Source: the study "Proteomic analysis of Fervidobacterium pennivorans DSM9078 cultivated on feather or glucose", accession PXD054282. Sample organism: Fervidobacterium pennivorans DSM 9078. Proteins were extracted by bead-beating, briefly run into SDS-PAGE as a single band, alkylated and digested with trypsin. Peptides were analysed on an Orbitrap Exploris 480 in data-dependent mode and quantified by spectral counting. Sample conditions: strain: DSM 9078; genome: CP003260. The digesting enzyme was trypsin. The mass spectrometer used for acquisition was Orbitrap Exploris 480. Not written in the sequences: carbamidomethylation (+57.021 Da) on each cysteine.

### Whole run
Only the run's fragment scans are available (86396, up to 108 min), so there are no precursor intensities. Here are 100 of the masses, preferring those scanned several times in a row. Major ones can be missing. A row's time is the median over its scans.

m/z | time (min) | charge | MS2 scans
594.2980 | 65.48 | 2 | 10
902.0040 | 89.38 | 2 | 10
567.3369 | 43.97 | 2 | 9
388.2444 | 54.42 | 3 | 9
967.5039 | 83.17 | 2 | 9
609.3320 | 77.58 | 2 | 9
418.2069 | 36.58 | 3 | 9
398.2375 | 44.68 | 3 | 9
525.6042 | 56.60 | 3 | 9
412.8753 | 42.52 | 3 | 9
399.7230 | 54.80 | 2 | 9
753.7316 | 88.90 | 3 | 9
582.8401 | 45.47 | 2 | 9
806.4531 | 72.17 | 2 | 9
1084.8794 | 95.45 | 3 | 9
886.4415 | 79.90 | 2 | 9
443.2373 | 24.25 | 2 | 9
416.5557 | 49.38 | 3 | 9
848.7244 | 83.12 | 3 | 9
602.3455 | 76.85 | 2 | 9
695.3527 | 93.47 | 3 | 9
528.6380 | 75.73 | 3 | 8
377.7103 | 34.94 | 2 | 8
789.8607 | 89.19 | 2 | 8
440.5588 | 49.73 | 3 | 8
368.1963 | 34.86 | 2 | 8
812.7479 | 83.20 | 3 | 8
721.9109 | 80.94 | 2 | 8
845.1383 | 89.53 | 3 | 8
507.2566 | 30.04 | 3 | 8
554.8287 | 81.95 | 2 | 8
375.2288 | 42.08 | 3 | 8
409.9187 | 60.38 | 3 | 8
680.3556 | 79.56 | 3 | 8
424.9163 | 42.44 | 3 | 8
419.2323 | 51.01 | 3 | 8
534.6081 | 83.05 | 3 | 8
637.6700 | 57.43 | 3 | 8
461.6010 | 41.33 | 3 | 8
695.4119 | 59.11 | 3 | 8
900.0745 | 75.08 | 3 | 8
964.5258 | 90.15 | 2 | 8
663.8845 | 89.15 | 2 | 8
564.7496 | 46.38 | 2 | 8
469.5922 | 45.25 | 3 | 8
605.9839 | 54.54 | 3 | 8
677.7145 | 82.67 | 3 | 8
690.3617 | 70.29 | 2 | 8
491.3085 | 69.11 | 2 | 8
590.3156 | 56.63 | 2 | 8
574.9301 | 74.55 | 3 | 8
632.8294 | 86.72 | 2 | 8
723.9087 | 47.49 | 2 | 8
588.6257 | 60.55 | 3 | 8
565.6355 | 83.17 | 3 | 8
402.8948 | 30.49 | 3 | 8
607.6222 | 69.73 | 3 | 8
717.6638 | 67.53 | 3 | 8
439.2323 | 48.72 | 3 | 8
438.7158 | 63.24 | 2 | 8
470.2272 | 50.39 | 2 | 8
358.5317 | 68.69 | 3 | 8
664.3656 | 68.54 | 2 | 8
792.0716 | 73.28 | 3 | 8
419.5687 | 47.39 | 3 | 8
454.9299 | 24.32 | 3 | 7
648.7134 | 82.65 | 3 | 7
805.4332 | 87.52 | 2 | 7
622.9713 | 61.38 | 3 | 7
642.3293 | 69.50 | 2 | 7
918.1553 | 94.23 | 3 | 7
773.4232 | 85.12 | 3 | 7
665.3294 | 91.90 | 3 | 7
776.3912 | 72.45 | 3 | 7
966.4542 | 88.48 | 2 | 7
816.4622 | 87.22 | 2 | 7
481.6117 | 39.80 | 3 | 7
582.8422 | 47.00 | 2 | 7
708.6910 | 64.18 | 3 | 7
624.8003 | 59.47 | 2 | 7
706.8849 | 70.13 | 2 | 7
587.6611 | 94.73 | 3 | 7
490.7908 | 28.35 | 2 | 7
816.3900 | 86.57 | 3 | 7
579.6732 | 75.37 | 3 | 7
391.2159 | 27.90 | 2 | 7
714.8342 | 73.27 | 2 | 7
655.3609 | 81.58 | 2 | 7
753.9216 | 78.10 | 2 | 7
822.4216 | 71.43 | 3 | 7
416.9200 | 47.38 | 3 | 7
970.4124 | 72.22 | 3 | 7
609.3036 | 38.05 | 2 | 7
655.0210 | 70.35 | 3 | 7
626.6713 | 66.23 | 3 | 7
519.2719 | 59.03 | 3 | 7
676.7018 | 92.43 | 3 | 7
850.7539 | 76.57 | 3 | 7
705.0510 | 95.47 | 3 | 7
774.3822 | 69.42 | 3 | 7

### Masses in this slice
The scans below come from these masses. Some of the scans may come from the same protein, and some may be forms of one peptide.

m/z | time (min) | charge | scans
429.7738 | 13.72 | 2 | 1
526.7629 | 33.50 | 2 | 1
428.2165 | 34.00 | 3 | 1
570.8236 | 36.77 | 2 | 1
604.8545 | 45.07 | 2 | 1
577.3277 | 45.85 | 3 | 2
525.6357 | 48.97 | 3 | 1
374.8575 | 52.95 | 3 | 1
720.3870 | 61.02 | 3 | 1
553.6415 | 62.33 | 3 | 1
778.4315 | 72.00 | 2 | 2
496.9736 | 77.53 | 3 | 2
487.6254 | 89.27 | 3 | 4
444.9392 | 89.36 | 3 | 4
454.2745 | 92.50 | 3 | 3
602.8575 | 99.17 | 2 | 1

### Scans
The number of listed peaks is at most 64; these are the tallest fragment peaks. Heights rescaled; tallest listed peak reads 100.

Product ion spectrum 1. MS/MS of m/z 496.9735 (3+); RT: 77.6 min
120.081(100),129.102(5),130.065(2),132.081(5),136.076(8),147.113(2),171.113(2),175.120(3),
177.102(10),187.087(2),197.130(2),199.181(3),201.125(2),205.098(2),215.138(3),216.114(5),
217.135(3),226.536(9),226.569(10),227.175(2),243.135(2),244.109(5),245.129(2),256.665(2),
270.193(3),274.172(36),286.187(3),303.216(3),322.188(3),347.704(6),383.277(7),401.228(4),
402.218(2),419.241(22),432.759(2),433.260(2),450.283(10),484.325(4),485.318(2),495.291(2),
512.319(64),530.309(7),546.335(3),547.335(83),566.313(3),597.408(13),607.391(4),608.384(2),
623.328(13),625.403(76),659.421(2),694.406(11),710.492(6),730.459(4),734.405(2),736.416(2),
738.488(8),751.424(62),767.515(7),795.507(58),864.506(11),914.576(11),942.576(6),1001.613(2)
Interpretation: RLLELLGFPFRK
Conf.: confident
Peak identities:
120.081 → imm. F
129.102 → y(1)-H2O+
147.113 → y(1)+
171.113 → internal-LG
177.102 → internal-GF-CO
199.181 → internal-LL-CO
205.098 → internal-GF
215.138 → internal-LE-CO
217.135 → y(3)-NH3++
227.175 → internal-LL
243.135 → internal-LE
245.129 → internal-FP
256.665 → b(4)++
270.193 → b(2)+
274.172 → y(4)++
286.187 → y(2)-NH3+
303.216 → y(2)+
347.704 → y(5)++
383.277 → b(3)+
401.228 → internal-PFR
432.759 → y(7)++
433.260 → y(3)-NH3+
450.283 → y(3)+
484.325 → a(4)+
495.291 → b(4)-NH3+
512.319 → b(4)+
530.309 → y(4)-NH3+
547.335 → y(4)+
597.408 → a(5)+
607.391 → b(5)-H2O+
625.403 → b(5)+
694.406 → y(5)+
710.492 → a(6)+
734.405 → y(6)-NH3+
738.488 → b(6)+
751.424 → y(6)+
767.515 → a(7)+
795.507 → b(7)+
864.506 → y(7)+
942.576 → b(8)+
Probable co-eluting peptide: GWELSAIAIVSGRK/3 at m/z 496.28, with b(2)+ 244.109, y(5)+ 546.335, y(6)+ 659.421, y(7)+ 730.459, y(9)+ 914.576, y(10)+ 1001.613

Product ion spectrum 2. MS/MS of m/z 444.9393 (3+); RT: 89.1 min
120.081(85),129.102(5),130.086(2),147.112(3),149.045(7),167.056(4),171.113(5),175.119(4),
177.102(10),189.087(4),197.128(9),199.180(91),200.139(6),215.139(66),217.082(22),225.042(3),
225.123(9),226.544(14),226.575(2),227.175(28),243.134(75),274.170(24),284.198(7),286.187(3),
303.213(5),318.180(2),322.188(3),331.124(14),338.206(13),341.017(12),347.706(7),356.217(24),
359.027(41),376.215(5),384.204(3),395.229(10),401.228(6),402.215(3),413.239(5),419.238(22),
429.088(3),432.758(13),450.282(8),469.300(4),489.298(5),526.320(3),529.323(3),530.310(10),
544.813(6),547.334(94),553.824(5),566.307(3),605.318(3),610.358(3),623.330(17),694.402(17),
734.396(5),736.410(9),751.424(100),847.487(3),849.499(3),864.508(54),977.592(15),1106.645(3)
Relative to scan 1, this peptide measures about 156.10 Da lighter. Recurring here: that scan's y(3)+, y(4)+, y(4)++, y(5)+, y(5)++, y(6)+, y(7)+ and y(7)++. Shifted by that mass: scan 1's b(3)+ to 227.175 (b(2)+ here), b(4)+ to 356.217 (b(3)+ here), b(5)+ to 469.300 (b(4)+ here).
Interpretation: LLELLGFPFRK
Conf.: confident
Peak identities:
120.081 → imm. F
129.102 → y(1)-H2O+
130.086 → y(1)-NH3+
147.112 → y(1)+
171.113 → internal-LG
199.180 → a(2)+
215.139 → internal-LE-CO
225.123 → internal-LE-H2O
227.175 → b(2)+
243.134 → internal-LE
274.170 → y(4)++
284.198 → internal-LLG
286.187 → y(2)-NH3+
303.213 → y(2)+
318.180 → internal-LGF
338.206 → b(3)-H2O+
347.706 → y(5)++
356.217 → b(3)+
376.215 → y(6)++
401.228 → internal-PFR
413.239 → internal-ELLG
432.758 → y(7)++
450.282 → y(3)+
469.300 → b(4)+
489.298 → y(8)++
529.323 → y(4)-H2O+
530.310 → y(4)-NH3+
544.813 → y(9)-H2O++
547.334 → y(4)+
553.824 → y(9)++
610.358 → y(10)++
694.402 → y(5)+
734.396 → y(6)-NH3+
751.424 → y(6)+
847.487 → y(7)-NH3+
864.508 → y(7)+
977.592 → y(8)+

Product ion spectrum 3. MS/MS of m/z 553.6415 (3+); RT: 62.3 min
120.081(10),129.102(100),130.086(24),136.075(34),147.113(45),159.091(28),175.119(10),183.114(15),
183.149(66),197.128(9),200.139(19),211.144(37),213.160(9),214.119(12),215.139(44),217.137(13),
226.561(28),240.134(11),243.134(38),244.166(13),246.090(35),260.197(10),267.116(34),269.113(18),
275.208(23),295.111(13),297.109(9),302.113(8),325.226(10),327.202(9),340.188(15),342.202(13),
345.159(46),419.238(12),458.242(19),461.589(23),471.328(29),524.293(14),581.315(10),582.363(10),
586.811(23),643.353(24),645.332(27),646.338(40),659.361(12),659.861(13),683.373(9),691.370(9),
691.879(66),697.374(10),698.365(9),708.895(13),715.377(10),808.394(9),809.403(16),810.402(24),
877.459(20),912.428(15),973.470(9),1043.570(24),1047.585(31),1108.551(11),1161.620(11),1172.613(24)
Interpretation: LEVGVNPYLREELK
Conf.: fairly confident
Peak identities:
129.102 → y(1)-H2O+
130.086 → y(1)-NH3+
136.075 → imm. Y
147.113 → y(1)+
215.139 → a(2)+
243.134 → b(2)+
260.197 → y(2)+
342.202 → b(3)+
524.293 → y(8)++
581.315 → y(9)++
659.361 → y(11)++
659.861 → y(11)++ isotope
691.370 → b(7)-H2O+
708.895 → y(12)++
1047.585 → y(8)+
1161.620 → y(9)+

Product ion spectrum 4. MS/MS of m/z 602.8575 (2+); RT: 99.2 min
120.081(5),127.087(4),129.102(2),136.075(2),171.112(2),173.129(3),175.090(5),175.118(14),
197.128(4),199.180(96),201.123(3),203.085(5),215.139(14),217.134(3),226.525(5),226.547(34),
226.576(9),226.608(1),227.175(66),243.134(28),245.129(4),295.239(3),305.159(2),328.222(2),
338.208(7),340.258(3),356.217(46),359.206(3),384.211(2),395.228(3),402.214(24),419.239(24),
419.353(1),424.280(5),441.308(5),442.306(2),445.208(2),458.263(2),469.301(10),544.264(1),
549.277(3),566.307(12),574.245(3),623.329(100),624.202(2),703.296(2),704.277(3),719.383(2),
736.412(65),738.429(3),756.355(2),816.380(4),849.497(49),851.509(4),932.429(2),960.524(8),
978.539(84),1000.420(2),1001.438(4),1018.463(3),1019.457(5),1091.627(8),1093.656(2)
Against scan 2, the neutral mass is about 128.10 Da lighter. Shared peaks include scan 2's b(2)+, b(3)+ and b(4)+. Shifted by that mass: that scan's y(2)+ to 175.118 (y(1)+ here), y(4)+ to 419.239 (y(3)+ here), y(5)+ to 566.307 (y(4)+ here), y(6)+ to 623.329 (y(5)+ here), y(7)+ to 736.412 (y(6)+ here).
Interpretation: LLELLGFPFR
Conf.: confident
Peak identities:
120.081 → imm. F
171.112 → internal-LG
175.118 → y(1)+
199.180 → a(2)+
215.139 → internal-LE-CO
217.134 → internal-FP-CO
227.175 → b(2)+
243.134 → internal-LE
245.129 → internal-FP
305.159 → y(2)-NH3+
328.222 → a(3)+
338.208 → b(3)-H2O+
356.217 → b(3)+
402.214 → y(3)-NH3+
419.239 → y(3)+
441.308 → a(4)+
469.301 → b(4)+
549.277 → y(4)-NH3+
566.307 → y(4)+
623.329 → y(5)+
719.383 → y(6)-NH3+
736.412 → y(6)+
849.497 → y(7)+
960.524 → y(8)-H2O+
978.539 → y(8)+
1091.627 → y(9)+

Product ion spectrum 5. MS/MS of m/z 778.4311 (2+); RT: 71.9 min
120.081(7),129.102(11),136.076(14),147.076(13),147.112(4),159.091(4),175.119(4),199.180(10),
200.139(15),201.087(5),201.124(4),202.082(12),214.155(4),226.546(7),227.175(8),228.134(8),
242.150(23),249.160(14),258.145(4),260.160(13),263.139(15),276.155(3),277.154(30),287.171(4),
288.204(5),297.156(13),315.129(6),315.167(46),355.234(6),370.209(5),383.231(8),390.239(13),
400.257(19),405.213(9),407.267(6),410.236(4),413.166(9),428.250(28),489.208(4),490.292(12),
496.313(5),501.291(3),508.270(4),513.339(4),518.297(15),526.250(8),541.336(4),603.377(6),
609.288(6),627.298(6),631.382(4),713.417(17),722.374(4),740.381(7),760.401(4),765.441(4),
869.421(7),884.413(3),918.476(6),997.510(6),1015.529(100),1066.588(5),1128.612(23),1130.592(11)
Interpretation: ISNILPGEEITLEK
Conf.: confident
Peak identities:
129.102 → y(1)-H2O+
147.112 → y(1)+
201.124 → b(2)+
258.145 → y(2)-H2O+
276.155 → y(2)+
287.171 → a(3)+
297.156 → b(3)-H2O+
315.167 → b(3)+
400.257 → a(4)+
410.236 → b(4)-H2O+
413.166 → internal-PGEE
428.250 → b(4)+
490.292 → y(4)+
508.270 → y(9)++
513.339 → a(5)+
526.250 → internal-PGEEI
541.336 → b(5)+
603.377 → y(5)+
627.298 → internal-PGEEIT
918.476 → y(8)+
997.510 → y(9)-H2O+
1015.529 → y(9)+
1066.588 → b(10)+
1128.612 → y(10)+

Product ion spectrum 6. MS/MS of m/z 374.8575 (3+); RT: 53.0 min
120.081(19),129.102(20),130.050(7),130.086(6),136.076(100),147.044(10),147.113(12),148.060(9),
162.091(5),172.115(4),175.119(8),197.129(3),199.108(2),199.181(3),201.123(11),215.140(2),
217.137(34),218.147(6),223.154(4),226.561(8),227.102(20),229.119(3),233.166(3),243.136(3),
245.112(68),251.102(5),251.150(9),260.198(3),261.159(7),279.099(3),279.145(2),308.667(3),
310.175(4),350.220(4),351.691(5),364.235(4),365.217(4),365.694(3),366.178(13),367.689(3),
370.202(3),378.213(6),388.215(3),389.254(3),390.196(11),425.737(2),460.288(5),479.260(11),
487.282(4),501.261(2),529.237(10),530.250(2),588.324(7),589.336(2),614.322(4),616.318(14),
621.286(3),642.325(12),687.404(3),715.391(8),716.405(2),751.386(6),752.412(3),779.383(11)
Interpretation: unidentified

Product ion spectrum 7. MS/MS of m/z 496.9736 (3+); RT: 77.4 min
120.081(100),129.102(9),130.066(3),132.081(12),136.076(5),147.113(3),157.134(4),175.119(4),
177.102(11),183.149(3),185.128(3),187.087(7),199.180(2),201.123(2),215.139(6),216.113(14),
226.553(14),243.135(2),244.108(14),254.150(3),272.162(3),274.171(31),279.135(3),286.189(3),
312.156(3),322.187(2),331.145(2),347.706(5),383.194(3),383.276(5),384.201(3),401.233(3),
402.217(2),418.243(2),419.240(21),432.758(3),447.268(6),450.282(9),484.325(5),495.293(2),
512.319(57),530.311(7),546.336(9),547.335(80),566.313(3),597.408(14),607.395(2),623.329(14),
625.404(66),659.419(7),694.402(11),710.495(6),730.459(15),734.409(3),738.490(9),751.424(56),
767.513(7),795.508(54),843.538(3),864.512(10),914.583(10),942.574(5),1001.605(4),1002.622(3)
Same precursor as scan 1 and at about the same time. Recurring here: scan 1's y(3)+, y(4)+, y(4)++, y(5)+, y(5)++, y(6)+, y(7)+ and y(7)++.
Interpretation: RLLELLGFPFRK
Conf.: confident
Peak identities:
120.081 → imm. F
129.102 → y(1)-H2O+
147.113 → y(1)+
215.139 → internal-LE-CO
243.135 → internal-LE
274.171 → y(4)++
286.189 → y(2)-NH3+
347.706 → y(5)++
383.276 → b(3)+
432.758 → y(7)++
450.282 → y(3)+
484.325 → a(4)+
495.293 → b(4)-NH3+
512.319 → b(4)+
530.311 → y(4)-NH3+
547.335 → y(4)+
597.408 → a(5)+
607.395 → b(5)-H2O+
625.404 → b(5)+
694.402 → y(5)+
710.495 → a(6)+
738.490 → b(6)+
751.424 → y(6)+
767.513 → a(7)+
795.508 → b(7)+
864.512 → y(7)+
942.574 → b(8)+
Probable co-eluting peptide: GWELSAIAIVSGRK/3 at m/z 496.28, with b(2)+ 244.108, y(4)+ 447.268, y(5)+ 546.336, y(6)+ 659.419, y(7)+ 730.459, y(8)+ 843.538, y(9)+ 914.583, y(10)+ 1001.605

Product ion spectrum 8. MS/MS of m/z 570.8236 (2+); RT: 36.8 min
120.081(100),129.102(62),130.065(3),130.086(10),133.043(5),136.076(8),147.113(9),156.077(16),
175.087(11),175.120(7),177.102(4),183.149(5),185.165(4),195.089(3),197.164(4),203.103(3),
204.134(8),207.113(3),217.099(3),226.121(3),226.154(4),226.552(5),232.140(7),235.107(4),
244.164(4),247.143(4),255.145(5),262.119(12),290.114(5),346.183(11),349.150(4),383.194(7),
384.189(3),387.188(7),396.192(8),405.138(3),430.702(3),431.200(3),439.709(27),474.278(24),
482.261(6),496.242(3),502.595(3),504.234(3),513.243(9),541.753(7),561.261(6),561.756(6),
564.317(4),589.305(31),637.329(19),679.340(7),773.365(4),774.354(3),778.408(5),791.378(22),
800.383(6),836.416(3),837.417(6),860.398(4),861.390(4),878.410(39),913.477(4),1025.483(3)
Interpretation: KVLYPGVEVH
Conf.: fairly confident
Peak identities:
136.076 → imm. Y
156.077 → y(1)+
255.145 → y(2)+
384.189 → y(3)+
637.329 → y(6)+
913.477 → y(8)+

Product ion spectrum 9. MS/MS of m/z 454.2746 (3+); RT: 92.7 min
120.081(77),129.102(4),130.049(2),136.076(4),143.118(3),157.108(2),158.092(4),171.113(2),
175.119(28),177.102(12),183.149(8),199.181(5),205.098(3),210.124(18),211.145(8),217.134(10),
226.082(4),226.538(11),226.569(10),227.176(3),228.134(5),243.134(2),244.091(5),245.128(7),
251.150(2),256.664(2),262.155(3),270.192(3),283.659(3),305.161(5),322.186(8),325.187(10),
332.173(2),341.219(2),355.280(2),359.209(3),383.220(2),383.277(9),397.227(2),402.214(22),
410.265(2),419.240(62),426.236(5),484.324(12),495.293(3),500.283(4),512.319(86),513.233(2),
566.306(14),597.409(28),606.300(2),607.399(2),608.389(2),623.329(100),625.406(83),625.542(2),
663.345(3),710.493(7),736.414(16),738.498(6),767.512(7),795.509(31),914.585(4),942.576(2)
Relative to scan 1, the neutral mass is about 128.10 Da lighter. The peaks in common include scan 1's b(2)+, b(3)+, b(4)+, b(4)++, b(5)+, b(7)+ and b(8)+. Moved by the same mass, divided by the ion's charge: that scan's y(2)+ to 175.119 (y(1)+ here), y(3)+ to 322.186 (y(2)+ here), y(4)+ to 419.240 (y(3)+ here), y(4)++ to 210.124 (y(3)++ here), y(5)+ to 566.306 (y(4)+ here).
Interpretation: RLLELLGFPFR
Conf.: confident
Peak identities:
120.081 → imm. F
143.118 → internal-LG-CO
157.108 → y(1)-H2O+
158.092 → y(1)-NH3+
171.113 → internal-LG
175.119 → y(1)+
177.102 → internal-GF-CO
199.181 → internal-LL-CO
205.098 → internal-GF
210.124 → y(3)++
217.134 → internal-FP-CO
227.176 → internal-LL
243.134 → internal-LE
245.128 → internal-FP
256.664 → b(4)++
270.192 → b(2)+
283.659 → y(4)++
305.161 → y(2)-NH3+
322.186 → y(2)+
355.280 → a(3)+
383.277 → b(3)+
402.214 → y(3)-NH3+
419.240 → y(3)+
484.324 → a(4)+
495.293 → b(4)-NH3+
512.319 → b(4)+
566.306 → y(4)+
597.409 → a(5)+
606.300 → y(5)-NH3+
623.329 → y(5)+
625.406 → b(5)+
736.414 → y(6)+
767.512 → a(7)+
795.509 → b(7)+
914.585 → a(8)+
942.576 → b(8)+

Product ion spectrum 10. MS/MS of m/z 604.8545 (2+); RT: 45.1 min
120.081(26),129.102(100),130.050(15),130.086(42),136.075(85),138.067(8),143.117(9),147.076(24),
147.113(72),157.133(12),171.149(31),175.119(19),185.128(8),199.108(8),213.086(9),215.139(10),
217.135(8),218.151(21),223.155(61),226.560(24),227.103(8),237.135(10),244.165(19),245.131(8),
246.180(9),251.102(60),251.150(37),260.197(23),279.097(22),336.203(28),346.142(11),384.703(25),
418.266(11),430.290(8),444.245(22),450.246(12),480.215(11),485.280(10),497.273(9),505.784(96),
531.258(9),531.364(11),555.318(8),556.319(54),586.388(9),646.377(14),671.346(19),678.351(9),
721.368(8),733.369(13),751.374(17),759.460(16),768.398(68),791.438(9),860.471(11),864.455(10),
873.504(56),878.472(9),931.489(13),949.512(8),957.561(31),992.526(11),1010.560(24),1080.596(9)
Interpretation: VVHNIDISALK
Conf.: confident
Peak identities:
129.102 → y(1)-H2O+
130.086 → y(1)-NH3+
147.113 → y(1)+
171.149 → a(2)+
260.197 → y(2)+
336.203 → b(3)+
418.266 → y(4)+
450.246 → b(4)+
497.273 → y(9)-NH3++
505.784 → y(9)++
555.318 → y(10)++
646.377 → y(6)+
678.351 → b(6)+
759.460 → y(7)+
791.438 → b(7)+
873.504 → y(8)+
878.472 → b(8)+
949.512 → b(9)+
1010.560 → y(9)+

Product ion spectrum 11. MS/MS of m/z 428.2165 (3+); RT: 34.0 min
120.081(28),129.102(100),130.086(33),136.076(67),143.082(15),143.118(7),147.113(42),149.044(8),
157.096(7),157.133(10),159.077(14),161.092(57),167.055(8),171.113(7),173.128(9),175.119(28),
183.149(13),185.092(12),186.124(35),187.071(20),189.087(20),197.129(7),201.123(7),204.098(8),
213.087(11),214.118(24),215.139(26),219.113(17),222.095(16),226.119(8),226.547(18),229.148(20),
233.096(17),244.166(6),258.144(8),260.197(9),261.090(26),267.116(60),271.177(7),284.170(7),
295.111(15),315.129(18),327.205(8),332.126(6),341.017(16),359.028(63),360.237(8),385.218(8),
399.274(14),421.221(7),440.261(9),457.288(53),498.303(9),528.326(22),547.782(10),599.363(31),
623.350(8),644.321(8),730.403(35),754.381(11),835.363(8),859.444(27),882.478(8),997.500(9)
Interpretation: TSPDKMEAYIK
Conf.: fairly confident
Peak identities:
129.102 → y(1)-H2O+
130.086 → y(1)-NH3+
136.076 → imm. Y
147.113 → y(1)+
161.092 → a(2)+
189.087 → b(2)+
258.144 → a(3)+
260.197 → y(2)+
332.126 → internal-MEA
547.782 → y(9)++
754.381 → y(6)+
882.478 → y(7)+
997.500 → y(8)+

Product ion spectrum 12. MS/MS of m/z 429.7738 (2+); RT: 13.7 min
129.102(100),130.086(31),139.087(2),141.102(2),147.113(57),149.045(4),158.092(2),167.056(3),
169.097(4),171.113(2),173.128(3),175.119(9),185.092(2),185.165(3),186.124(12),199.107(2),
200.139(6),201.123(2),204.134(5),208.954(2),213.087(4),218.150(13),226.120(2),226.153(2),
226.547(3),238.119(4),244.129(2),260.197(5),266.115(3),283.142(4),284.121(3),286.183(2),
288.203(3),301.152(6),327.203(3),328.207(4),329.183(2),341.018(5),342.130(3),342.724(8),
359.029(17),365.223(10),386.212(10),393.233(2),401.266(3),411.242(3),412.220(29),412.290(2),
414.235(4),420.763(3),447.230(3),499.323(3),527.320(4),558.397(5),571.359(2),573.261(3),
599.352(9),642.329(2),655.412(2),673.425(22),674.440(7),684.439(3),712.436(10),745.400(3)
Interpretation: GKDKGLIK
Conf.: confident
Peak identities:
129.102 → y(1)-H2O+
130.086 → y(1)-NH3+
147.113 → y(1)+
169.097 → b(2)-NH3+
171.113 → internal-GL
186.124 → b(2)+
244.129 → internal-KD
260.197 → y(2)+
283.142 → b(3)-H2O+
284.121 → b(3)-NH3+
301.152 → b(3)+
401.266 → y(7)++
412.220 → b(4)-NH3+
412.290 → y(4)-H2O+
414.235 → internal-DKGL
558.397 → y(5)+
571.359 → a(6)+
599.352 → b(6)+
655.412 → y(6)-H2O+
673.425 → y(6)+
684.439 → a(7)+
712.436 → b(7)+

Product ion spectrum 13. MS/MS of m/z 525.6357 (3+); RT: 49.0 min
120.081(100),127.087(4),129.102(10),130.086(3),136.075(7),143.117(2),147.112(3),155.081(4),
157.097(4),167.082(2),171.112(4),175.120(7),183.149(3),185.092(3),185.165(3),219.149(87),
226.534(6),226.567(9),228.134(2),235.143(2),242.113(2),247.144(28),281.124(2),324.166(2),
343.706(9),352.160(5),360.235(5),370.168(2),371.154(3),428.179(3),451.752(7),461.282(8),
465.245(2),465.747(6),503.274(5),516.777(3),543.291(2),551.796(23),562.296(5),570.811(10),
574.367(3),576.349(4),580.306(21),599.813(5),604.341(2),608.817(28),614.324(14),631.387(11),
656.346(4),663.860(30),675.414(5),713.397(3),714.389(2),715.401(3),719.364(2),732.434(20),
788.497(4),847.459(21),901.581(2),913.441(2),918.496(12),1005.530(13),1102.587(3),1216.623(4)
Interpretation: IQGM(+15.99)DIIIVTTAKR
Conf.: fairly confident
Peak identities:
175.120 → y(1)+
576.349 → y(5)+
675.414 → y(6)+
788.497 → y(7)+
901.581 → y(8)+
Probable co-eluting peptide: FVLGGPSADTGLTGRK/3 at m/z 525.95, with y(1)+ 147.112, b(2)+ 247.144, y(3)+ 360.235, y(4)+ 461.282, y(5)+ 574.367, y(6)+ 631.387, y(7)+ 732.434, y(8)+ 847.459, y(9)+ 918.496, y(10)+ 1005.530, y(11)+ 1102.587, b(13)+ 1216.623

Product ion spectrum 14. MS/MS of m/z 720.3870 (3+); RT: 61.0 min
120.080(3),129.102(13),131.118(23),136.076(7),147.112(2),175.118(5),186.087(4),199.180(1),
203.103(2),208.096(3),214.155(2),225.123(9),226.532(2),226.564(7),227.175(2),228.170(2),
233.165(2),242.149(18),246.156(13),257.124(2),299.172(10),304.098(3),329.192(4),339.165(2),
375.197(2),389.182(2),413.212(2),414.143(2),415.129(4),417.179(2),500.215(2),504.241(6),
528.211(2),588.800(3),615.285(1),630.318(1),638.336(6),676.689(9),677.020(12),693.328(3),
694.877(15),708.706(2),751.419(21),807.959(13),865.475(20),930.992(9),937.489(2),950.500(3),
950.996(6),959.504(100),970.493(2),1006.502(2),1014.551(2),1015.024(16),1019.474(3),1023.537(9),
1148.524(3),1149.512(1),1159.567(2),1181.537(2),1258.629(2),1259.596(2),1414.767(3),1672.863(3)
Interpretation: IQGMDIIIVTTAKRDEEAR
Conf.: confident
Peak identities:
175.118 → y(1)+
186.087 → internal-QG
199.180 → internal-II-CO
203.103 → internal-TT
214.155 → a(2)+
225.123 → b(2)-NH3+
227.175 → internal-II
242.149 → b(2)+
246.156 → y(2)+
299.172 → b(3)+
304.098 → internal-GMD
375.197 → y(3)+
417.179 → internal-GMDI
504.241 → y(4)+
528.211 → b(5)-NH3+
588.800 → y(10)++
638.336 → y(11)++
694.877 → y(12)++
751.419 → y(13)++
807.959 → y(14)++
865.475 → y(15)++
930.992 → y(16)++
950.500 → y(17)-H2O++
950.996 → y(17)-NH3++
959.504 → y(17)++
1015.024 → y(18)-NH3++
1023.537 → y(18)++
1159.567 → y(10)-NH3+
1258.629 → y(11)-NH3+

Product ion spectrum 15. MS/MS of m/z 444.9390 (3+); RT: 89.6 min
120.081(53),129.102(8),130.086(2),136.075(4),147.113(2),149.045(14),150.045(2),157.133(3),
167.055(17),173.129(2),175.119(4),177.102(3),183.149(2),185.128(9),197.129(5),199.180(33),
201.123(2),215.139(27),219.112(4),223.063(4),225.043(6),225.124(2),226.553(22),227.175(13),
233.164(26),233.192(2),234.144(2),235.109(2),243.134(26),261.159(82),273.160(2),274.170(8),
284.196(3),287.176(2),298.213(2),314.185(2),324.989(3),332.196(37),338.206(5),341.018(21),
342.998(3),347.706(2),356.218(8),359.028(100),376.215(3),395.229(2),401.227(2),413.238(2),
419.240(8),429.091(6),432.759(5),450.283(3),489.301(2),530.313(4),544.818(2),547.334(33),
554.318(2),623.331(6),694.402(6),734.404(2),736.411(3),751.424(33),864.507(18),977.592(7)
The same precursor as scan 2. Shared peaks include scan 2's y(5)+, y(5)++, y(6)+, y(6)++, y(7)+, y(7)++, y(8)+ and y(8)++.
Interpretation: LLELLGFPFRK
Conf.: confident
Peak identities:
120.081 → imm. F
129.102 → y(1)-H2O+
130.086 → y(1)-NH3+
147.113 → y(1)+
199.180 → a(2)+
227.175 → b(2)+
274.170 → y(4)++
284.196 → internal-LLG
338.206 → b(3)-H2O+
347.706 → y(5)++
356.218 → b(3)+
376.215 → y(6)++
401.227 → internal-PFR
413.238 → internal-ELLG
432.759 → y(7)++
450.283 → y(3)+
489.301 → y(8)++
530.313 → y(4)-NH3+
544.818 → y(9)-H2O++
547.334 → y(4)+
694.402 → y(5)+
734.404 → y(6)-NH3+
751.424 → y(6)+
864.507 → y(7)+
977.592 → y(8)+

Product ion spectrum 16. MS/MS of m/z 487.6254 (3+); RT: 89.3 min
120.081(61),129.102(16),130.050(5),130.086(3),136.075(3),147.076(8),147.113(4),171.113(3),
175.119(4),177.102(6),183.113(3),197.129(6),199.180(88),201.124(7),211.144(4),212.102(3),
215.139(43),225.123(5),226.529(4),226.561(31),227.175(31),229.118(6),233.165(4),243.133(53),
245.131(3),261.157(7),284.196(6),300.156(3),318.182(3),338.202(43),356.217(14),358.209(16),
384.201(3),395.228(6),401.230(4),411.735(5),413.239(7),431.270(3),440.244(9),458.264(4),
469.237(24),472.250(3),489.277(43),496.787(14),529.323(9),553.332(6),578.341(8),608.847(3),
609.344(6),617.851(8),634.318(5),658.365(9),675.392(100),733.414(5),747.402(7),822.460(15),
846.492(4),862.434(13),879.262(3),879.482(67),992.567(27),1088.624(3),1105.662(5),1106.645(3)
Relative to scan 2, the neutral mass is about 128.06 Da heavier. The peaks in common include that scan's b(2)+ and b(3)+. Moved by the same mass, divided by the ion's charge: that scan's y(2)+ to 431.270 (y(3)+ here), y(3)+ to 578.341 (y(4)+ here), y(4)+ to 675.392 (y(5)+ here), y(4)++ to 338.202 (y(5)++ here), y(5)+ to 822.460 (y(6)+ here).
Interpretation: LLELLGFPFRKQ
Conf.: confident
Peak identities:
120.081 → imm. F
130.050 → y(1)-NH3+
147.076 → y(1)+
171.113 → internal-LG
199.180 → a(2)+
215.139 → internal-LE-CO
225.123 → internal-LE-H2O
227.175 → b(2)+
243.133 → internal-LE
284.196 → internal-LLG
318.182 → internal-LGF
338.202 → y(5)++
356.217 → b(3)+
401.230 → internal-PFR
411.735 → y(6)++
413.239 → internal-ELLG
431.270 → y(3)+
440.244 → y(7)++
496.787 → y(8)++
529.323 → internal-PFRK
553.332 → y(9)++
578.341 → y(4)+
608.847 → y(10)-H2O++
617.851 → y(10)++
658.365 → y(5)-NH3+
675.392 → y(5)+
822.460 → y(6)+
879.482 → y(7)+
992.567 → y(8)+
1088.624 → y(9)-NH3+

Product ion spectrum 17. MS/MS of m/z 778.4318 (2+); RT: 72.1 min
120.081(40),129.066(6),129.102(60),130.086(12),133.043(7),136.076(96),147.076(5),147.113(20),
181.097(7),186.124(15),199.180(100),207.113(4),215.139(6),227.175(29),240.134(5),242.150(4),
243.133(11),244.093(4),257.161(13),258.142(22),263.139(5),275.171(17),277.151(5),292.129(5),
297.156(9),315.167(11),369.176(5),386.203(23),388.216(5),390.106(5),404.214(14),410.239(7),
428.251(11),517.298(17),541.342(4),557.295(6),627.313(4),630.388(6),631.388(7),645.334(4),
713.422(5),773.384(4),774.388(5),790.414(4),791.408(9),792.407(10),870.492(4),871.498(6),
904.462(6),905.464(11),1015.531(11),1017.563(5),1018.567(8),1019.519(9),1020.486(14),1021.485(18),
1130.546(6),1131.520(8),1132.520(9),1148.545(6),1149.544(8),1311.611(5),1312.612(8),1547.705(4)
Same precursor as scan 5 and at about the same time. Recurring here: that scan's b(3)+, b(4)+, b(5)+, y(1)+ and y(9)+.
Interpretation: ISNILPGEEITLEK
Conf.: fairly confident
Peak identities:
129.102 → y(1)-H2O+
130.086 → y(1)-NH3+
147.113 → y(1)+
258.142 → y(2)-H2O+
297.156 → b(3)-H2O+
315.167 → b(3)+
410.239 → b(4)-H2O+
428.251 → b(4)+
541.342 → b(5)+
1015.531 → y(9)+

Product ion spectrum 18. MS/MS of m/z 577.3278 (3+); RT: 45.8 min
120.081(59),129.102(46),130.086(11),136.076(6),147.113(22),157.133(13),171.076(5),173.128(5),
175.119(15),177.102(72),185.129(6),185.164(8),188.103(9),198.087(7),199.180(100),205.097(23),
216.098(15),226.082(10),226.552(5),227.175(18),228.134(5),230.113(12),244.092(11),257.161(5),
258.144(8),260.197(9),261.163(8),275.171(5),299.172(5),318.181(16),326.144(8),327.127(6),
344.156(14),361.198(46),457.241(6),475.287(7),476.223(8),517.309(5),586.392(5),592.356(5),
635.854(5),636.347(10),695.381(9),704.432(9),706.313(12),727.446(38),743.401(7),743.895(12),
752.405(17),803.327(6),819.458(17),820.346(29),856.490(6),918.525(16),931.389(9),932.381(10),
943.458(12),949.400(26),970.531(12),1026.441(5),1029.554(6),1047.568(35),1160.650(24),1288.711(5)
Interpretation: LINTQIEVDKTSLQK
Conf.: confident
Peak identities:
129.102 → y(1)-H2O+
130.086 → y(1)-NH3+
147.113 → y(1)+
199.180 → a(2)+
227.175 → b(2)+
257.161 → y(2)-H2O+
258.144 → y(2)-NH3+
275.171 → y(2)+
326.144 → internal-NTQ-H2O
344.156 → internal-NTQ
457.241 → internal-INTQ
475.287 → y(4)+
635.854 → y(11)-H2O++
636.347 → y(11)-NH3++
695.381 → y(12)++
704.432 → y(6)+
743.401 → y(13)-H2O++
743.895 → y(13)-NH3++
752.405 → y(13)++
819.458 → y(7)+
918.525 → y(8)+
1029.554 → y(9)-H2O+
1047.568 → y(9)+
1160.650 → y(10)+
1288.711 → y(11)+

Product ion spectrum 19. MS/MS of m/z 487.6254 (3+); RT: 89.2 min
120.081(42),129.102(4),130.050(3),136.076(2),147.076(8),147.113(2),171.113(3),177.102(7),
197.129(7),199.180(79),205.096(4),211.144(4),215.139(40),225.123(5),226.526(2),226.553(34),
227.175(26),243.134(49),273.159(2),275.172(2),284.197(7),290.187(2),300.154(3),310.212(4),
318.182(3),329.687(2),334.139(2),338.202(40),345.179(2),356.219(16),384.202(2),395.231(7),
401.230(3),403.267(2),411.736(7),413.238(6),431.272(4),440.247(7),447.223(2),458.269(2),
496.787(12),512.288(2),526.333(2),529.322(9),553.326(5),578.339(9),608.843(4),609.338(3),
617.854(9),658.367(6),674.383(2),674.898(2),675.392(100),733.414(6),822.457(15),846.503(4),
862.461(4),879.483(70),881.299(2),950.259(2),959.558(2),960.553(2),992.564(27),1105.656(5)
The same precursor as scan 16 and at about the same time. The peaks in common include scan 16's y(6)+, y(6)++, y(7)+, y(7)++, y(8)+, y(8)++, y(9)++ and y(10)++.
Interpretation: LLELLGFPFRKQ
Conf.: confident
Peak identities:
120.081 → imm. F
130.050 → y(1)-NH3+
147.076 → y(1)+
171.113 → internal-LG
177.102 → internal-GF-CO
199.180 → a(2)+
205.096 → internal-GF
215.139 → internal-LE-CO
225.123 → internal-LE-H2O
227.175 → b(2)+
243.134 → internal-LE
275.172 → y(2)+
284.197 → internal-LLG
318.182 → internal-LGF
329.687 → y(5)-NH3++
338.202 → y(5)++
356.219 → b(3)+
401.230 → internal-PFR
411.736 → y(6)++
413.238 → internal-ELLG
431.272 → y(3)+
440.247 → y(7)++
496.787 → y(8)++
529.322 → internal-PFRK
553.326 → y(9)++
578.339 → y(4)+
608.843 → y(10)-H2O++
609.338 → y(10)-NH3++
617.854 → y(10)++
658.367 → y(5)-NH3+
674.383 → y(11)++
675.392 → y(5)+
822.457 → y(6)+
862.461 → y(7)-NH3+
879.483 → y(7)+
992.564 → y(8)+
1105.656 → y(9)+

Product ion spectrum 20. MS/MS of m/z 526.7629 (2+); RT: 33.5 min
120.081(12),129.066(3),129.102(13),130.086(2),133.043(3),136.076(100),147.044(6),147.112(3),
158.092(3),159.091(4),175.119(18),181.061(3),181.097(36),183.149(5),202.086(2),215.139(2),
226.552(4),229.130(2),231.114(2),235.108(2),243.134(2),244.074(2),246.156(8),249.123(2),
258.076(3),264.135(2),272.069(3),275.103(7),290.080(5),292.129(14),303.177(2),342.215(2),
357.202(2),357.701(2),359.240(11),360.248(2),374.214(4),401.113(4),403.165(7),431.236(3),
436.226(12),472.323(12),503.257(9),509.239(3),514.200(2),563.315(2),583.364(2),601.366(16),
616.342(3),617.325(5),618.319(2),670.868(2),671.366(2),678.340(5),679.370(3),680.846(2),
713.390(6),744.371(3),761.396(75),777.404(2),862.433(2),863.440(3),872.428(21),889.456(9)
Interpretation: YQCEIIAR
Conf.: confident
Peak identities:
133.043 → imm. C(cam)
136.076 → imm. Y
158.092 → y(1)-NH3+
175.119 → y(1)+
215.139 → internal-EI-CO
229.130 → y(2)-NH3+
243.134 → internal-EI
246.156 → y(2)+
264.135 → a(2)+
272.069 → internal-CE-H2O
275.103 → b(2)-NH3+
290.080 → internal-CE
292.129 → b(2)+
342.215 → y(3)-NH3+
359.240 → y(3)+
403.165 → internal-CEI
436.226 → y(7)-H2O++
472.323 → y(4)+
601.366 → y(5)+
744.371 → y(6)-NH3+
761.396 → y(6)+
872.428 → y(7)-NH3+
889.456 → y(7)+

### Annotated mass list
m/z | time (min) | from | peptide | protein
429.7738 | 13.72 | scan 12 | GKDKGLIK | Polymerase with PALM domain, HD hydrolase domain and Zn ribbon (H9UDJ2)
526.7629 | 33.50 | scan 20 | YQCEIIAR | Polymerase with PALM domain, HD hydrolase domain and Zn ribbon (H9UDJ2)
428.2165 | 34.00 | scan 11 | TSPDKMEAYIK | Polymerase with PALM domain, HD hydrolase domain and Zn ribbon (H9UDJ2)
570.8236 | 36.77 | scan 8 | KVLYPGVEVH | Polymerase with PALM domain, HD hydrolase domain and Zn ribbon (H9UDJ2)
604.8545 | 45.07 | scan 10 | VVHNIDISALK | Polymerase with PALM domain, HD hydrolase domain and Zn ribbon (H9UDJ2)
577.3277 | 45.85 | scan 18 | LINTQIEVDKTSLQK | Polymerase with PALM domain, HD hydrolase domain and Zn ribbon (H9UDJ2)
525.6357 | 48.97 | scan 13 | IQGM(+15.99)DIIIVTTAKR | rplE
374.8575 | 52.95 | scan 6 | not assigned | -
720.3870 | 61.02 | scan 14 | IQGMDIIIVTTAKRDEEAR | rplE
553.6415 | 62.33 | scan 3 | LEVGVNPYLREELK | Polymerase with PALM domain, HD hydrolase domain and Zn ribbon (H9UDJ2)
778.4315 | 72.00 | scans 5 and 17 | ISNILPGEEITLEK | Polymerase with PALM domain, HD hydrolase domain and Zn ribbon (H9UDJ2)
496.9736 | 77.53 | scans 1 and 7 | RLLELLGFPFRK | rplE
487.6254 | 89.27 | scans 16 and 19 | LLELLGFPFRKQ | rplE
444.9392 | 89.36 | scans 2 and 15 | LLELLGFPFRK | rplE
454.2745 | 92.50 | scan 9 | RLLELLGFPFR | rplE
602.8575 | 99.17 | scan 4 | LLELLGFPFR | rplE

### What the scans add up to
- Scans 1, 2, 4, 7, 9, 13, 14, 15, 16 and 19: 7 peptides of Large ribosomal subunit protein uL5 (rplE, H9UD85). These scans cover residues 153-184 of its 184 residues.
- Scans 3, 5, 8, 10, 11, 12, 17, 18 and 20: 8 peptides of Polymerase with PALM domain, HD hydrolase domain and Zn ribbon (Ferpe_1517, H9UDJ2). These scans cover residues 7-31, 41-51, 246-253, 325-353 and 412-429 of its 461 residues.